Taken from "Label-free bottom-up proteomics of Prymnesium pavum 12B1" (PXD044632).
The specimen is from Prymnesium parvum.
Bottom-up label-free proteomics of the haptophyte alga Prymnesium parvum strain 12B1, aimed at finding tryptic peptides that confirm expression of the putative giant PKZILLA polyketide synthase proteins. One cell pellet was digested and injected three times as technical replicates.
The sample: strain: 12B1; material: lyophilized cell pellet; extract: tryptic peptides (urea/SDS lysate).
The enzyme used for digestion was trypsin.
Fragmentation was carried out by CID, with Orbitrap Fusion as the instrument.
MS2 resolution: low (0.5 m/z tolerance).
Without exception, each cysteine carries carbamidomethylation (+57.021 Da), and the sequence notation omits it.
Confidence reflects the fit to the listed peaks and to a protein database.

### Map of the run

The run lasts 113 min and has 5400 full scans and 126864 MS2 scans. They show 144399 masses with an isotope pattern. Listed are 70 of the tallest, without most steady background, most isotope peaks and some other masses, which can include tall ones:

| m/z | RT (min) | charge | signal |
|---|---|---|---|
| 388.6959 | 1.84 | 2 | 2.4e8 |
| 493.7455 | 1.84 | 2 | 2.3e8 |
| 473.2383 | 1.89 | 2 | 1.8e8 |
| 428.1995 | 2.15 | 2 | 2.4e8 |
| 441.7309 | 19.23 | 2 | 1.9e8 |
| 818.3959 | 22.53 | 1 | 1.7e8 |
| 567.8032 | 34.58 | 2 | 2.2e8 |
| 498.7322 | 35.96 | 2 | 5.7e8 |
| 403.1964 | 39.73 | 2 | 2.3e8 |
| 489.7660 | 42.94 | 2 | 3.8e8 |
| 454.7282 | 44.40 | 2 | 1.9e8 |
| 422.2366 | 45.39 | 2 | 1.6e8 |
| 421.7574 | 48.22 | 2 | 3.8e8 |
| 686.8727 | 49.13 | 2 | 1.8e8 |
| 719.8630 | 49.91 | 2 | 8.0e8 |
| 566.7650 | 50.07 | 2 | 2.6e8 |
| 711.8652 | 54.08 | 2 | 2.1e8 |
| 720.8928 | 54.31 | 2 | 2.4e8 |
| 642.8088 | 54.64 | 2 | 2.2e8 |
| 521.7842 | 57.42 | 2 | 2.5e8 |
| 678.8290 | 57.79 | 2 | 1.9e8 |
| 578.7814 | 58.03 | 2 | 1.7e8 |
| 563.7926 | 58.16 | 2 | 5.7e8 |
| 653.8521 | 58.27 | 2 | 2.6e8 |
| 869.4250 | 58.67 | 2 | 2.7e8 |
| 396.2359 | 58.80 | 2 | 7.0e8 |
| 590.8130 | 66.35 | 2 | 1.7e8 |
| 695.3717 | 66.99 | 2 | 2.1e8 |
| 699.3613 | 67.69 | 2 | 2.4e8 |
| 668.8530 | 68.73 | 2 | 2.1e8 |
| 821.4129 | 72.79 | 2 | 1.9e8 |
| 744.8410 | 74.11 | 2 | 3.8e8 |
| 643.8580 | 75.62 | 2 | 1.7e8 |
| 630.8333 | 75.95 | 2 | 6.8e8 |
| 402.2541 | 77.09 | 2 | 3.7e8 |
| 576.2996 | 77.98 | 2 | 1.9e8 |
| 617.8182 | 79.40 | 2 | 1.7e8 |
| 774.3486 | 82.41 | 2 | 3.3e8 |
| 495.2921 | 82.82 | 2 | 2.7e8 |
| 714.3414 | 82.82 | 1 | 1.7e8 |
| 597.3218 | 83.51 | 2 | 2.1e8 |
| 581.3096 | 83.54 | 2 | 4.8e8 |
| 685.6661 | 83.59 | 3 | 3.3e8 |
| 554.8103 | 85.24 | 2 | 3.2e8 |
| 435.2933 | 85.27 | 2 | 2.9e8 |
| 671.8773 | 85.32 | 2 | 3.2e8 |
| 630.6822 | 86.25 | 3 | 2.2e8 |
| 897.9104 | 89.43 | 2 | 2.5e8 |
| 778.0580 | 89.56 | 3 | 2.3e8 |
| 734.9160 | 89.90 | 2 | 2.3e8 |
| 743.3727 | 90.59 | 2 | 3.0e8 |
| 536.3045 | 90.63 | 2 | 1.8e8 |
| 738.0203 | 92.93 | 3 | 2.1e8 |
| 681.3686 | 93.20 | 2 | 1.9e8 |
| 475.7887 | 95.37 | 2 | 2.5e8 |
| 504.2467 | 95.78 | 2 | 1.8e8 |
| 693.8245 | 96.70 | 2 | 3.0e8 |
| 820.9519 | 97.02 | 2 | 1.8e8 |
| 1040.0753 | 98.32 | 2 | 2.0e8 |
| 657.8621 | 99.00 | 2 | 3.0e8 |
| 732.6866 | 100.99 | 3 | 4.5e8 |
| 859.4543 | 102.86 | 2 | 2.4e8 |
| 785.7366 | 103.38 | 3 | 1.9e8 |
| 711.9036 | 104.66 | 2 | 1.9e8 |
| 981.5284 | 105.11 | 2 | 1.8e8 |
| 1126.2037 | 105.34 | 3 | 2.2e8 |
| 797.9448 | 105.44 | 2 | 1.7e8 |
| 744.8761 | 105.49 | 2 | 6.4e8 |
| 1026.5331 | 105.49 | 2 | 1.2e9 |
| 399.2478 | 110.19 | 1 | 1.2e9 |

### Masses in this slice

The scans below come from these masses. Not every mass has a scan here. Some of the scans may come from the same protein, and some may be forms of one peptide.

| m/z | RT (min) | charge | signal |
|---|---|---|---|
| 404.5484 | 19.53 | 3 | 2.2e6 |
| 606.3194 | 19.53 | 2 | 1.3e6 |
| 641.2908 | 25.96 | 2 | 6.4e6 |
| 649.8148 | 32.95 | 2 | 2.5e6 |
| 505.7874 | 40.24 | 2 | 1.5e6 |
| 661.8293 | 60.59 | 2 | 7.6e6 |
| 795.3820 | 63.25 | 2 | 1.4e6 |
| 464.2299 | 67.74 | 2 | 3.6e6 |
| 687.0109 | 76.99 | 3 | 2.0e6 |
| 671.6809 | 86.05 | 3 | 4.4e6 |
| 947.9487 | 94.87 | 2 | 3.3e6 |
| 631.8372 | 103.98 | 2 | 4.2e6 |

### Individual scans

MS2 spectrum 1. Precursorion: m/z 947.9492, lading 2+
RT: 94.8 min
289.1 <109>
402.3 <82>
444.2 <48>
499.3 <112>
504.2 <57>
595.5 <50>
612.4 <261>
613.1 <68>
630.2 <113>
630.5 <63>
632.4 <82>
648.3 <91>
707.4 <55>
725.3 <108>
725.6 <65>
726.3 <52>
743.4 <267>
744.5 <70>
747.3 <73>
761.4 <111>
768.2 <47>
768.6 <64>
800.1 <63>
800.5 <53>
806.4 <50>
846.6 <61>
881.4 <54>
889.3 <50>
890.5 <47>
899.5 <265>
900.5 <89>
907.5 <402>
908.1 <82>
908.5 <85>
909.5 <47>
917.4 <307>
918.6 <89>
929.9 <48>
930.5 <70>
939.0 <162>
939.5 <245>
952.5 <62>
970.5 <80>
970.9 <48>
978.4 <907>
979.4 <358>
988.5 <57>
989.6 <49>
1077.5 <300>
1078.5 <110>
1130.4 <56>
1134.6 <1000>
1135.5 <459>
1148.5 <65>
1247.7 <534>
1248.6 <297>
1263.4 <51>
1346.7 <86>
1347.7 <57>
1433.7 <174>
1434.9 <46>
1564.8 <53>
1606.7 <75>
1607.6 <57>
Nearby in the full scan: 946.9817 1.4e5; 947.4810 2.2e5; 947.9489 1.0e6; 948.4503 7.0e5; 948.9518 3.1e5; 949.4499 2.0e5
Hits:
1. TTGAMSVLGVACDETLGGR: high
Source protein: Uncharacterized protein (AB1Y20_016997, A0AB34I833)
Ions assigned:
289.1  y(3)+
402.3  y(4)+
444.2  b(5)-H2O+
630.2  b(7)-H2O+
632.4  y(6)+
648.3  b(7)+
743.4  b(8)-H2O+
744.5  b(8)-H2O+ isotope
747.3  y(7)+
761.4  b(8)+
800.5  b(9)-H2O+
889.3  y(8)-H2O+
899.5  b(10)-H2O+
900.5  b(10)-H2O+ isotope
907.5  y(8)+
917.4  b(10)+
918.6  b(10)+ isotope
939.0  precursor-H2O++
970.5  b(11)-H2O+
978.4  y(9)+
979.4  y(9)+ isotope
988.5  b(11)+
1077.5  y(10)+
1078.5  y(10)+ isotope
1130.4  b(12)-H2O+
1134.6  y(11)+
1135.5  y(11)+ isotope
1148.5  b(12)+
1247.7  y(12)+
1248.6  y(12)+ isotope
1263.4  b(13)+
1346.7  y(13)+
1347.7  y(13)+ isotope
1433.7  y(14)+
1434.9  y(14)+ isotope
1564.8  y(15)+
1606.7  b(16)+
1607.6  b(16)+ isotope

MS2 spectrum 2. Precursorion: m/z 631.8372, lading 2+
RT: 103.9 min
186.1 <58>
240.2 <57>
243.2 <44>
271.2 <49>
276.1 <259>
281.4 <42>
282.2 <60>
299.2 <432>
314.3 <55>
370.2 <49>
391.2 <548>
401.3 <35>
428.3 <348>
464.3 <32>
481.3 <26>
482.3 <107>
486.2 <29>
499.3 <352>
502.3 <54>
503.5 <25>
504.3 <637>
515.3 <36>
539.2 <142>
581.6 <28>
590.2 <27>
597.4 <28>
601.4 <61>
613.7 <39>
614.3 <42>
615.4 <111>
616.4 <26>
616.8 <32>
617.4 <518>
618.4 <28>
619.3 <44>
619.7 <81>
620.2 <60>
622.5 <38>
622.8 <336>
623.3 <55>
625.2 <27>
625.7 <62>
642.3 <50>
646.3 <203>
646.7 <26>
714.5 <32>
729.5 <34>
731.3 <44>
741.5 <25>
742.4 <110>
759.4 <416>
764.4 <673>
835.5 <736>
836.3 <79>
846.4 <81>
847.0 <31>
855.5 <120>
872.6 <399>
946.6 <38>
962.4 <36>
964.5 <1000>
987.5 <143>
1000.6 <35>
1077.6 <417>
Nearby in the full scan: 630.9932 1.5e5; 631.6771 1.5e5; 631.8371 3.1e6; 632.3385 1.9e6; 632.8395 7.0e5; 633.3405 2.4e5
Hits:
1. NALEAFIIDTR: high
Source protein: Uncharacterized protein (AB1Y20_016997, A0AB34I833)
Ions assigned:
186.1  b(2)+
271.2  a(3)+
276.1  y(2)+
282.2  b(3)-NH3+
299.2  b(3)+
391.2  y(3)+
428.3  b(4)+
481.3  b(5)-H2O+
482.3  b(5)-NH3+
486.2  y(4)-H2O+
499.3  b(5)+
504.3  y(4)+
539.2  y(9)++
617.4  y(5)+
618.4  y(5)+ isotope
622.8  precursor-H2O++
646.3  b(6)+
742.4  b(7)-NH3+
759.4  b(7)+
764.4  y(6)+
835.5  y(7)+
855.5  b(8)-NH3+
872.6  b(8)+
946.6  y(8)-H2O+
964.5  y(8)+
987.5  b(9)+
1077.6  y(9)+

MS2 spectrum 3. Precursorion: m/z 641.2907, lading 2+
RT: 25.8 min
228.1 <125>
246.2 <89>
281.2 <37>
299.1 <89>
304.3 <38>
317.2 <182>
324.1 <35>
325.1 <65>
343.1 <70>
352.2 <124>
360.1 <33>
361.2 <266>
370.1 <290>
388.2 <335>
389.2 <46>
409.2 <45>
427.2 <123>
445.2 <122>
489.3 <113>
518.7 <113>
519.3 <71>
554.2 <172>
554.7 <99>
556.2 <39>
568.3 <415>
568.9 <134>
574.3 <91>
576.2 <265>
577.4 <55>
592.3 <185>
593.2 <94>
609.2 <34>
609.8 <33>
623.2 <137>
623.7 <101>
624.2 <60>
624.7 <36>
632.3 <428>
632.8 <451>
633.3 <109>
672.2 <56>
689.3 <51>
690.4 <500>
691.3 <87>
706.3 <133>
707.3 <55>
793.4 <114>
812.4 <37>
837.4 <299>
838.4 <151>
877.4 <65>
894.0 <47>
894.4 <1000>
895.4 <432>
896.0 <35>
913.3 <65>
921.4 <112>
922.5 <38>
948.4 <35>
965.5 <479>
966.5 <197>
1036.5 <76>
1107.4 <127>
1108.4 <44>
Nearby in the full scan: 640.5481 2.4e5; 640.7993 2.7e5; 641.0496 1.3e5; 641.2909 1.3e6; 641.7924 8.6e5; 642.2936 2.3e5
Hits:
1. SSAAAGFNSQGER: high
Source protein: Uncharacterized protein (AB1Y20_016997, A0AB34I833)
Ions assigned:
228.1  b(3)-H2O+
246.2  b(3)+
299.1  b(4)-H2O+
304.3  y(2)+
317.2  b(4)+
343.1  y(3)-H2O+
360.1  a(5)+
361.2  y(3)+
370.1  b(5)-H2O+
388.2  b(5)+
389.2  b(5)+ isotope
427.2  b(6)-H2O+
445.2  b(6)+
489.3  y(4)+
518.7  y(10)++
554.2  y(11)++
574.3  b(7)-H2O+
576.2  y(5)+
577.4  y(5)+ isotope
592.3  b(7)+
593.2  b(7)+ isotope
632.3  precursor-H2O++
689.3  b(8)-NH3+
690.4  y(6)+
691.3  y(6)+ isotope
706.3  b(8)+
707.3  b(8)+ isotope
793.4  b(9)+
837.4  y(7)+
838.4  y(7)+ isotope
877.4  y(8)-NH3+
894.4  y(8)+
895.4  y(8)+ isotope
921.4  b(10)+
922.5  b(10)+ isotope
948.4  y(9)-NH3+
965.5  y(9)+
966.5  y(9)+ isotope
1036.5  y(10)+
1107.4  b(12)+ or y(11)+

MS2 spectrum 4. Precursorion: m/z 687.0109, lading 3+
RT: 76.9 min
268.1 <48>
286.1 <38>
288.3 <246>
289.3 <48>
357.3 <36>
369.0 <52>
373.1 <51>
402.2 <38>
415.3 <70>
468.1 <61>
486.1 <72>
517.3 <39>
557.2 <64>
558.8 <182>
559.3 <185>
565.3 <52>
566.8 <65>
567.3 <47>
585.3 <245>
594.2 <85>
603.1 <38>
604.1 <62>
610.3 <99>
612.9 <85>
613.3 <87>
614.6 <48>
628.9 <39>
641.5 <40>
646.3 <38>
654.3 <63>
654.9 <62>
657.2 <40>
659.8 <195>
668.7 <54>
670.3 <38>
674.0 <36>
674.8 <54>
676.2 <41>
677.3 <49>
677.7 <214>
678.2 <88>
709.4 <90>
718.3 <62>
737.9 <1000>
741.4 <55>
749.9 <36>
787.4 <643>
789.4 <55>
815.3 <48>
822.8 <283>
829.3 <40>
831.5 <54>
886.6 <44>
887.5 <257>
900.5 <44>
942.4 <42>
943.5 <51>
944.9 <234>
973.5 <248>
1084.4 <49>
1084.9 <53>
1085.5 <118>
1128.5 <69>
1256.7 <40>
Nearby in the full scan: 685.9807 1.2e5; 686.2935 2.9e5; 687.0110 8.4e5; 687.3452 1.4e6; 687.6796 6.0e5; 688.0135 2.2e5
Hits:
1. LGDEAVGVVSTEEEREALR: high
Source protein: Uncharacterized protein (AB1Y20_016997, A0AB34I833)
Ions assigned:
268.1  b(3)-H2O+
286.1  b(3)+
288.3  y(2)+
415.3  b(4)+
486.1  b(5)+
566.8  y(9)++
585.3  b(6)+
610.3  y(10)++
659.8  y(11)++
709.4  y(12)++
737.9  y(13)++
741.4  b(8)+
787.4  y(14)++
822.8  y(15)++
886.6  b(17)++
887.5  y(16)++
944.9  y(17)++
973.5  y(18)++

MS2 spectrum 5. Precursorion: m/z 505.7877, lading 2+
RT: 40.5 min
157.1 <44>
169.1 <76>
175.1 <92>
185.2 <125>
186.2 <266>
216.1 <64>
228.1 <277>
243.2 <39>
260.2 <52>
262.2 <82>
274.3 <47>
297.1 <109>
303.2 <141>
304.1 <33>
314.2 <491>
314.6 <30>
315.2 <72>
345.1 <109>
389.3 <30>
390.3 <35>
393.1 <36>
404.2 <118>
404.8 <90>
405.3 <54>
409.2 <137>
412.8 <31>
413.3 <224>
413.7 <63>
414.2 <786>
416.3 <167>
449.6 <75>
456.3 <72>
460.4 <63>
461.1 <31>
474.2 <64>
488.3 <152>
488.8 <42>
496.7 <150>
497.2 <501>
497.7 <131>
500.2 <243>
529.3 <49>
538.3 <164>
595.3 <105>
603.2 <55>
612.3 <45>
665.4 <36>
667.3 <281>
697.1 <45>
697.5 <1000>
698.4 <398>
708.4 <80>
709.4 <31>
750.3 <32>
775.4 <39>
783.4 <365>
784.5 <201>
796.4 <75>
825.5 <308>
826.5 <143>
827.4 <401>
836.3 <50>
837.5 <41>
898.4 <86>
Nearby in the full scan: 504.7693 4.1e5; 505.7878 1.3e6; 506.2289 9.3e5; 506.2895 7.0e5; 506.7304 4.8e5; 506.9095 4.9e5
Hits:
1. GQQPALLQR: high
Source protein: asparagine--tRNA ligase (AB1Y20_001835, A0AB34KAM8)
Ions assigned:
157.1  y(1)-H2O+
169.1  b(2)-NH3+
175.1  y(1)+
186.2  b(2)+
297.1  b(3)-NH3+
303.2  y(2)+
314.2  b(3)+
393.1  b(4)-H2O+
413.3  y(7)++
416.3  y(3)+
497.2  precursor-H2O++
529.3  y(4)+
595.3  b(6)+
697.5  y(6)+
698.4  y(6)+ isotope
708.4  b(7)+
709.4  b(7)+ isotope
825.5  y(7)+
826.5  y(7)+ isotope
836.3  b(8)+

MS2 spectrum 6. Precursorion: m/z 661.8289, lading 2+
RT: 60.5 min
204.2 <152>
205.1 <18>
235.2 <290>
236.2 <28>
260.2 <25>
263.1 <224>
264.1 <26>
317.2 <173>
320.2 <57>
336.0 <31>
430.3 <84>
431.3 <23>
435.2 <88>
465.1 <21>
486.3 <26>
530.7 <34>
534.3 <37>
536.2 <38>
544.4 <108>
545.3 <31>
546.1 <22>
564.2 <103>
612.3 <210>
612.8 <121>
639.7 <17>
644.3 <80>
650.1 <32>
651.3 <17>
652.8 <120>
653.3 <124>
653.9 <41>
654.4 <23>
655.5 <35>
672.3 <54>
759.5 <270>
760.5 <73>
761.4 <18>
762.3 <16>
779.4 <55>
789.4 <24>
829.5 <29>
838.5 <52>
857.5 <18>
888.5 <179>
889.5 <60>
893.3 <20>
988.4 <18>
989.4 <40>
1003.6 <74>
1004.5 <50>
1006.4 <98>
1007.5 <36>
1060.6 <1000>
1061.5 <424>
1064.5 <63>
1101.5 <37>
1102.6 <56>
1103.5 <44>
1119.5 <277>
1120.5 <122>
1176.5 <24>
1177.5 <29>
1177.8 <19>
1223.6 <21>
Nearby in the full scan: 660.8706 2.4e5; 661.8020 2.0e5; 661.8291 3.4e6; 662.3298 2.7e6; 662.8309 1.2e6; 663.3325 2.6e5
Hits:
1. VYGDESQNLLGK: high
Source protein: Uncharacterized protein (AB1Y20_016997, A0AB34I833)
Ions assigned:
204.2  y(2)+
235.2  a(2)+
263.1  b(2)+
317.2  y(3)+
320.2  b(3)+
430.3  y(4)+
431.3  y(4)+ isotope
435.2  b(4)+
536.2  a(5)+
544.4  y(5)+
545.3  y(5)+ isotope
564.2  b(5)+
612.3  y(11)++
652.8  precursor-H2O++
655.5  y(6)-NH3+
672.3  y(6)+
759.5  y(7)+
760.5  y(7)+ isotope
779.4  b(7)+
888.5  y(8)+
889.5  y(8)+ isotope
893.3  b(8)+
988.4  b(9)-H2O+
989.4  b(9)-NH3+
1003.6  y(9)+
1004.5  y(9)+ isotope
1006.4  b(9)+
1007.5  b(9)+ isotope
1060.6  y(10)+
1061.5  y(10)+ isotope
1101.5  b(10)-H2O+
1102.6  b(10)-NH3+
1103.5  b(10)-NH3+ isotope
1119.5  b(10)+
1120.5  b(10)+ isotope
1176.5  b(11)+
1223.6  y(11)+

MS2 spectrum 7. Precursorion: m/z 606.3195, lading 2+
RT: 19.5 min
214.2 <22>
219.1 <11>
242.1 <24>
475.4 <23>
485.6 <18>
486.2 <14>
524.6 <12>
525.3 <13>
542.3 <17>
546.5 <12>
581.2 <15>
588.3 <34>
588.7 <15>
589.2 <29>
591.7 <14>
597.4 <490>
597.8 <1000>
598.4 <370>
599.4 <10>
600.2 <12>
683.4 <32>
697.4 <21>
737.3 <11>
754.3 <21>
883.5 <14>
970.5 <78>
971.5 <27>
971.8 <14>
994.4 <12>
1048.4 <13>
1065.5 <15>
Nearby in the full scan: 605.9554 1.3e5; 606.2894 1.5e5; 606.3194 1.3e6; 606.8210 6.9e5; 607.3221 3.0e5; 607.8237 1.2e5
Hits:
1. QISEAHAGSAIK: high
Source protein: Uncharacterized protein (AB1Y20_016997, A0AB34I833)
Ions assigned:
214.2  a(2)+
242.1  b(2)+
475.4  y(5)+
597.4  precursor-H2O++
683.4  y(7)+
754.3  y(8)+
970.5  y(10)+
971.5  y(10)+ isotope

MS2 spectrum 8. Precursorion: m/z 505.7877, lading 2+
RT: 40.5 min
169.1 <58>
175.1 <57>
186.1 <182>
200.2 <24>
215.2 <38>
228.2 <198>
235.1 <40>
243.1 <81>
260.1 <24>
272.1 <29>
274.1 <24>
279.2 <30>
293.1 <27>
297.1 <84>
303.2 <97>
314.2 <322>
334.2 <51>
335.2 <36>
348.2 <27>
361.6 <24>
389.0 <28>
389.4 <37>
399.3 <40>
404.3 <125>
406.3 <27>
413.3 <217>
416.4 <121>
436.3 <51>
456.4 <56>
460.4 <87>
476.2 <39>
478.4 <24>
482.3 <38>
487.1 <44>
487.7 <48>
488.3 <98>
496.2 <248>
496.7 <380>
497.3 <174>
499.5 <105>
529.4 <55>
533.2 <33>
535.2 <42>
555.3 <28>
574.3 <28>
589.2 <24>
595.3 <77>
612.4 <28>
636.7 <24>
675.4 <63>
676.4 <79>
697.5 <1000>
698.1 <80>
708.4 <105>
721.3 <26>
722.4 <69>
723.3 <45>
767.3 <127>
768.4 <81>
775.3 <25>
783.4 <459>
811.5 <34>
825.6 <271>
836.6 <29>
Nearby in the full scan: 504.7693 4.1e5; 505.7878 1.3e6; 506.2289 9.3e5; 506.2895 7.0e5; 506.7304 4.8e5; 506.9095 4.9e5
The same precursor as scan 5 and at about the same time. Shared peaks include scan 5's b(8)+, y(1)+, y(2)+, y(3)+, y(4)+, y(6)+, y(7)+ and y(7)++.
Hits:
1. GQQPALLQR: high
Source protein: asparagine--tRNA ligase (AB1Y20_001835, A0AB34KAM8)
Ions assigned:
169.1  b(2)-NH3+
175.1  y(1)+
186.1  b(2)+
297.1  b(3)-NH3+
303.2  y(2)+
314.2  b(3)+
399.3  y(3)-NH3+
413.3  y(7)++
416.4  y(3)+
482.3  b(5)+
496.7  precursor-H2O++
529.4  y(4)+
595.3  b(6)+
697.5  y(6)+
708.4  b(7)+
825.6  y(7)+
836.6  b(8)+

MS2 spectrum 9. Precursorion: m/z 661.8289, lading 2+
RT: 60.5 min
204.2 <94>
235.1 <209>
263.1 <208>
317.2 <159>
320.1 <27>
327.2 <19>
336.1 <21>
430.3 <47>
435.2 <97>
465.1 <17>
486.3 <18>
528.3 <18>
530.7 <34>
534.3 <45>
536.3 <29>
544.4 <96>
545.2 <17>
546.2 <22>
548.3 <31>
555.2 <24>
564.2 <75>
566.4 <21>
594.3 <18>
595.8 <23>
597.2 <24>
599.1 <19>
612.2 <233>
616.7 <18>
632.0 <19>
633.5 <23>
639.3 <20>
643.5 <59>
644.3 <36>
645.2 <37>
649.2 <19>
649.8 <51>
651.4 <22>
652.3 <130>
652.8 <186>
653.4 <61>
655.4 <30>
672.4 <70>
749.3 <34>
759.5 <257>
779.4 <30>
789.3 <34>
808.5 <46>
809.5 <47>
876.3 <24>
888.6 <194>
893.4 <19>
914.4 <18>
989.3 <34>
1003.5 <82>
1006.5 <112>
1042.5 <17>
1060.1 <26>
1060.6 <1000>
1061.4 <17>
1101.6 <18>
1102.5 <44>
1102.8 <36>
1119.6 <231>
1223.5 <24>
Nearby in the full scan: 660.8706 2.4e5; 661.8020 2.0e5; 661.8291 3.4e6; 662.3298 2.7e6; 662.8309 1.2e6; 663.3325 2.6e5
The same precursor as scan 6 and at about the same time. Recurring here: that scan's y(5)+, y(6)+, y(7)+, y(8)+, y(9)+, y(10)+, y(11)+ and y(11)++.
Hits:
1. VYGDESQNLLGK: high
Source protein: Uncharacterized protein (AB1Y20_016997, A0AB34I833)
Ions assigned:
204.2  y(2)+
235.1  a(2)+
263.1  b(2)+
317.2  y(3)+
320.1  b(3)+
430.3  y(4)+
435.2  b(4)+
536.3  a(5)+
544.4  y(5)+
545.2  y(5)+ isotope
546.2  b(5)-H2O+
564.2  b(5)+
612.2  y(11)++
651.4  b(6)+
652.8  precursor-H2O++
655.4  y(6)-NH3+
672.4  y(6)+
759.5  y(7)+
779.4  b(7)+
876.3  b(8)-NH3+
888.6  y(8)+
893.4  b(8)+
1003.5  y(9)+
1006.5  b(9)+
1060.6  y(10)+
1101.6  b(10)-H2O+
1102.5  b(10)-NH3+
1119.6  b(10)+
1223.5  y(11)+

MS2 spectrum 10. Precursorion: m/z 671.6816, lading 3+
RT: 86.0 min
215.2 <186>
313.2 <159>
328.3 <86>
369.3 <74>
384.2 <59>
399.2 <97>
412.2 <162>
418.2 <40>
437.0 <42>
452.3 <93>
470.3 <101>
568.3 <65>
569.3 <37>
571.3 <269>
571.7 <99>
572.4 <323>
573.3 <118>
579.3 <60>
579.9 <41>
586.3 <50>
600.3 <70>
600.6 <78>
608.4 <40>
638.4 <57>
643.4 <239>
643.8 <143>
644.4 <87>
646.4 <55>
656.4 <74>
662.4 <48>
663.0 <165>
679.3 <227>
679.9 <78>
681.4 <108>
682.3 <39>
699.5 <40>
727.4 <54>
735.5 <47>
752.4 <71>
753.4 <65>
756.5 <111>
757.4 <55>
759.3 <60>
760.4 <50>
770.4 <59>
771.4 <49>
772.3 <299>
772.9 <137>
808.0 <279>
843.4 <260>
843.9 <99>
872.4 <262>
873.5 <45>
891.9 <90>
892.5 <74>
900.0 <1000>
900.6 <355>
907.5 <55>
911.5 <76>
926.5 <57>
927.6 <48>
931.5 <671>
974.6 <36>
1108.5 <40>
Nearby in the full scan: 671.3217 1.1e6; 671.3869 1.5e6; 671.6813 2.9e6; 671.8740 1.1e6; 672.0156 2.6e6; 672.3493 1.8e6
Hits:
1. TILAAWAEERPEVTAAER: high
Source protein: Uncharacterized protein (AB1Y20_016997, A0AB34I833)
Ions assigned:
215.2  b(2)+
328.3  b(3)+
399.2  b(4)+
452.3  b(5)-H2O+
470.3  b(5)+
571.3  b(10)++
579.3  y(10)++
643.8  y(11)++
646.4  y(6)+
656.4  b(6)+
679.3  y(12)++
727.4  b(7)+
772.3  y(13)++
808.0  y(14)++
843.4  y(15)++
872.4  y(8)+
873.5  y(8)+ isotope
900.0  y(16)++

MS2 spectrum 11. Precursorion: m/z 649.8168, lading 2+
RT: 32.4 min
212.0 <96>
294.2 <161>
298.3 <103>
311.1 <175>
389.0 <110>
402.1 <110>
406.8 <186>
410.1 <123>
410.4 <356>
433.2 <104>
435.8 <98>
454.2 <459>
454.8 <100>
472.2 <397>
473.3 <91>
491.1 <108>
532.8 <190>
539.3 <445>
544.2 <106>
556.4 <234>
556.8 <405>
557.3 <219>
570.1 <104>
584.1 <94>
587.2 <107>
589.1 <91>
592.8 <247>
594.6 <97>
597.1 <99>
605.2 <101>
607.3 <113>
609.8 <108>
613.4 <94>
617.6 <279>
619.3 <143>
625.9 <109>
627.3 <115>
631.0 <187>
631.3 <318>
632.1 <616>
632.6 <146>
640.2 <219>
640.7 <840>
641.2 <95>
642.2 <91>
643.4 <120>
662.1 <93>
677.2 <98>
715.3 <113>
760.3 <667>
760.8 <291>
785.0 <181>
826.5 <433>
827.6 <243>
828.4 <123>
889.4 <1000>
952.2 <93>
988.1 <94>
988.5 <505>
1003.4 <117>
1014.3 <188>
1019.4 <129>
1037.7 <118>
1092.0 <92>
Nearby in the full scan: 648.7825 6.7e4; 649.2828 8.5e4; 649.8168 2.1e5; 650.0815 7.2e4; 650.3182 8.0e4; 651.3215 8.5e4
Hits:
1. NPVVEPNATDSR: high
Source protein: Uncharacterized protein (AB1Y20_000222, A0AB34K7K3)
Ions assigned:
212.0  b(2)+
294.2  b(3)-NH3+
311.1  b(3)+
410.4  b(4)+
539.3  b(5)+
592.8  y(11)++
619.3  b(6)-NH3+
640.7  precursor-H2O++
760.3  y(7)+
889.4  y(8)+
988.5  y(9)+

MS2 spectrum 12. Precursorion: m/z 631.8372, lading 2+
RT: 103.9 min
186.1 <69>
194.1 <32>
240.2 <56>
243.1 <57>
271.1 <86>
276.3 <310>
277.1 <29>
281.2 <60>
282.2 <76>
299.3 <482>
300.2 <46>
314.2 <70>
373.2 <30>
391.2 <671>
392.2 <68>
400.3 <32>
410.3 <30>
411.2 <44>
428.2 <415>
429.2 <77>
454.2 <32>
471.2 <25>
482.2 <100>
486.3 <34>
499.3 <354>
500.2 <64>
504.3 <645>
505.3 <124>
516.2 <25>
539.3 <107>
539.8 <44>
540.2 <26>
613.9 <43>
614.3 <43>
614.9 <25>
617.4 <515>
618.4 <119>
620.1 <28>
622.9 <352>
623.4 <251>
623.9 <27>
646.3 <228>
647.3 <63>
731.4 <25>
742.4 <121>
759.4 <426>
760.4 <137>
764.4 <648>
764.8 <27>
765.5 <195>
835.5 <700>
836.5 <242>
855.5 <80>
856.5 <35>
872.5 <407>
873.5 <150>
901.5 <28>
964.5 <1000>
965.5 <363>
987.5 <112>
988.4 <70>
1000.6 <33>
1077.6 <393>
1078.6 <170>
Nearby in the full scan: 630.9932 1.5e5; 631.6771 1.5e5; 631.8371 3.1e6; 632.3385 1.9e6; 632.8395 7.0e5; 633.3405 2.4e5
Same precursor as scan 2 and at about the same time. Shared peaks include that scan's y(3)+, y(4)+, y(5)+, y(6)+, y(7)+, y(8)+, y(9)+ and y(9)++.
Hits:
1. NALEAFIIDTR: high
Source protein: Uncharacterized protein (AB1Y20_016997, A0AB34I833)
Ions assigned:
186.1  b(2)+
271.1  a(3)+
276.3  y(2)+
281.2  b(3)-H2O+
282.2  b(3)-NH3+
299.3  b(3)+
373.2  y(3)-H2O+
391.2  y(3)+
392.2  y(3)+ isotope
400.3  a(4)+
410.3  b(4)-H2O+
411.2  b(4)-NH3+
428.2  b(4)+
429.2  b(4)+ isotope
482.2  b(5)-NH3+
486.3  y(4)-H2O+
499.3  b(5)+
500.2  b(5)+ isotope
504.3  y(4)+
505.3  y(4)+ isotope
539.3  y(9)++
617.4  y(5)+
618.4  y(5)+ isotope
622.9  precursor-H2O++
646.3  b(6)+
647.3  b(6)+ isotope
731.4  a(7)+
742.4  b(7)-NH3+
759.4  b(7)+
760.4  b(7)+ isotope
764.4  y(6)+
835.5  y(7)+
836.5  y(7)+ isotope
855.5  b(8)-NH3+
856.5  b(8)-NH3+ isotope
872.5  b(8)+
873.5  b(8)+ isotope
964.5  y(8)+
965.5  y(8)+ isotope
987.5  b(9)+
988.4  b(9)+ isotope
1077.6  y(9)+
1078.6  y(9)+ isotope

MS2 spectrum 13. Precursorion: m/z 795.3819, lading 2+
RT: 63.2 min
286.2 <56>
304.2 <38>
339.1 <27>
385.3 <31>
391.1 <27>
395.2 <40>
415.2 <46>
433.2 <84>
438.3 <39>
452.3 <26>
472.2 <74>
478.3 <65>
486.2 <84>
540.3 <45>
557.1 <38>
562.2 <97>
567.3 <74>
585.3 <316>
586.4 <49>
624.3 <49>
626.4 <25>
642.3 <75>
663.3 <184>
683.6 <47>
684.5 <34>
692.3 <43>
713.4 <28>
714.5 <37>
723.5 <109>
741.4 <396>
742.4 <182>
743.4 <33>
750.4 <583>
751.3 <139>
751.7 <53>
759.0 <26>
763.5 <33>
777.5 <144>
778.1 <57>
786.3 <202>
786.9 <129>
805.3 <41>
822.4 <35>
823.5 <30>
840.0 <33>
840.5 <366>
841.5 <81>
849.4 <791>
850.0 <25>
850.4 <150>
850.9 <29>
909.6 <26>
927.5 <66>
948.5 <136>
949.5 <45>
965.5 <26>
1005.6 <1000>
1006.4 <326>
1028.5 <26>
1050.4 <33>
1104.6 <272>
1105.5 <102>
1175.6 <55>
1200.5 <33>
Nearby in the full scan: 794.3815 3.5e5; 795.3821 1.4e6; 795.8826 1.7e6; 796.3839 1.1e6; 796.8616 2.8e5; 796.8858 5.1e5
Against scan 4, this peptide measures about 469.26 Da lighter. Recurring here: that scan's b(5)+, b(6)+ and b(8)+.
Hits:
1. LGDEAVGVVSTEEER: high
Source protein: Uncharacterized protein (AB1Y20_016997, A0AB34I833)
Ions assigned:
304.2  y(2)+
433.2  y(3)+
486.2  b(5)+
562.2  y(4)+
567.3  b(6)-H2O+
585.3  b(6)+
586.4  b(6)+ isotope
624.3  b(7)-H2O+
642.3  b(7)+
663.3  y(5)+
723.5  b(8)-H2O+
741.4  b(8)+
742.4  b(8)+ isotope
750.4  y(6)+
751.3  y(6)+ isotope
786.3  precursor-H2O++
840.5  b(9)+
841.5  b(9)+ isotope
849.4  y(7)+
927.5  b(10)+
948.5  y(8)+
949.5  y(8)+ isotope
1005.6  y(9)+
1006.4  y(9)+ isotope
1028.5  b(11)+
1104.6  y(10)+
1105.5  y(10)+ isotope
1175.6  y(11)+

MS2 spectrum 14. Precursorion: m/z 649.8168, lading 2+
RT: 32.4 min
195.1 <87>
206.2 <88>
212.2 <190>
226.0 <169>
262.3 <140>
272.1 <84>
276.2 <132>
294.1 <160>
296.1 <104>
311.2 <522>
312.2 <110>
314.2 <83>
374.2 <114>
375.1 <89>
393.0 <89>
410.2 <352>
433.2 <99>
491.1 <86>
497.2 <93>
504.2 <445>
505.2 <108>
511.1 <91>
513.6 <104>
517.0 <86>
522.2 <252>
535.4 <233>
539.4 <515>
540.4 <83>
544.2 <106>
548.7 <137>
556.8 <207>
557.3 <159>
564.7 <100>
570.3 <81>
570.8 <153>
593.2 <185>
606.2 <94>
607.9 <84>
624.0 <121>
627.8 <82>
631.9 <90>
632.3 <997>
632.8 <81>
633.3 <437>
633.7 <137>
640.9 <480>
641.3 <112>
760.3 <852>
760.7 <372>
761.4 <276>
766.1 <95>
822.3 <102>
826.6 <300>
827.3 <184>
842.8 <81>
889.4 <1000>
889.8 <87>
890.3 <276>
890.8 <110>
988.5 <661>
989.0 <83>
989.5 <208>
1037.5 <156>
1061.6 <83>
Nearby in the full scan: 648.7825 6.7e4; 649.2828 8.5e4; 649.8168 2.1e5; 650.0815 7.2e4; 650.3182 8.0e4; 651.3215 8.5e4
The same precursor as scan 11 and at about the same time. The peaks in common include that scan's b(2)+, b(3)+, b(4)+, b(5)+, y(7)+, y(8)+ and y(9)+.
Hits:
1. NPVVEPNATDSR: high
Source protein: Uncharacterized protein (AB1Y20_000222, A0AB34K7K3)
Ions assigned:
195.1  b(2)-NH3+
212.2  b(2)+
262.3  y(2)+
294.1  b(3)-NH3+
311.2  b(3)+
410.2  b(4)+
522.2  b(5)-NH3+
539.4  b(5)+
540.4  b(5)+ isotope
640.9  precursor-H2O++
760.3  y(7)+
889.4  y(8)+
988.5  y(9)+
1037.5  b(10)+

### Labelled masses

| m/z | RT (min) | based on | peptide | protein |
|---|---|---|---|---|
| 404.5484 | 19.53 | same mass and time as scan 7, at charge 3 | QISEAHAGSAIK | Uncharacterized protein (A0AB34I833) |
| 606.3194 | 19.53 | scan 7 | QISEAHAGSAIK | Uncharacterized protein (A0AB34I833) |
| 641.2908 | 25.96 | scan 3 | SSAAAGFNSQGER | Uncharacterized protein (A0AB34I833) |
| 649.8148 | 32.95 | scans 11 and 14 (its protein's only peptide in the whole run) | NPVVEPNATDSR | Uncharacterized protein (A0AB34K7K3) (rests on one peptide) |
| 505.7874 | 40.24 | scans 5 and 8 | GQQPALLQR | asparagine--tRNA ligase (A0AB34KAM8) |
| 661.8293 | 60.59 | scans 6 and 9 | VYGDESQNLLGK | Uncharacterized protein (A0AB34I833) |
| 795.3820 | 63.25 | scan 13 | LGDEAVGVVSTEEER | Uncharacterized protein (A0AB34I833) |
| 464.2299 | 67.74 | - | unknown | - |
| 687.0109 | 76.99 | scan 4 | LGDEAVGVVSTEEEREALR | Uncharacterized protein (A0AB34I833) |
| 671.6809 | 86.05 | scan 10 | TILAAWAEERPEVTAAER | Uncharacterized protein (A0AB34I833) |
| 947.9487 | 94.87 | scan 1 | TTGAMSVLGVACDETLGGR | Uncharacterized protein (A0AB34I833) |
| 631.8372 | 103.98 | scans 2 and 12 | NALEAFIIDTR | Uncharacterized protein (A0AB34I833) |

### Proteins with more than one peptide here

- Scans 1, 2, 3, 4, 6, 7, 9, 10, 12 and 13: 8 peptides of Uncharacterized protein (AB1Y20_016997, A0AB34I833). These scans cover residues 69-93, 161-172, 257-275, 655-665, 668-686 and 748-765 of its 872 residues.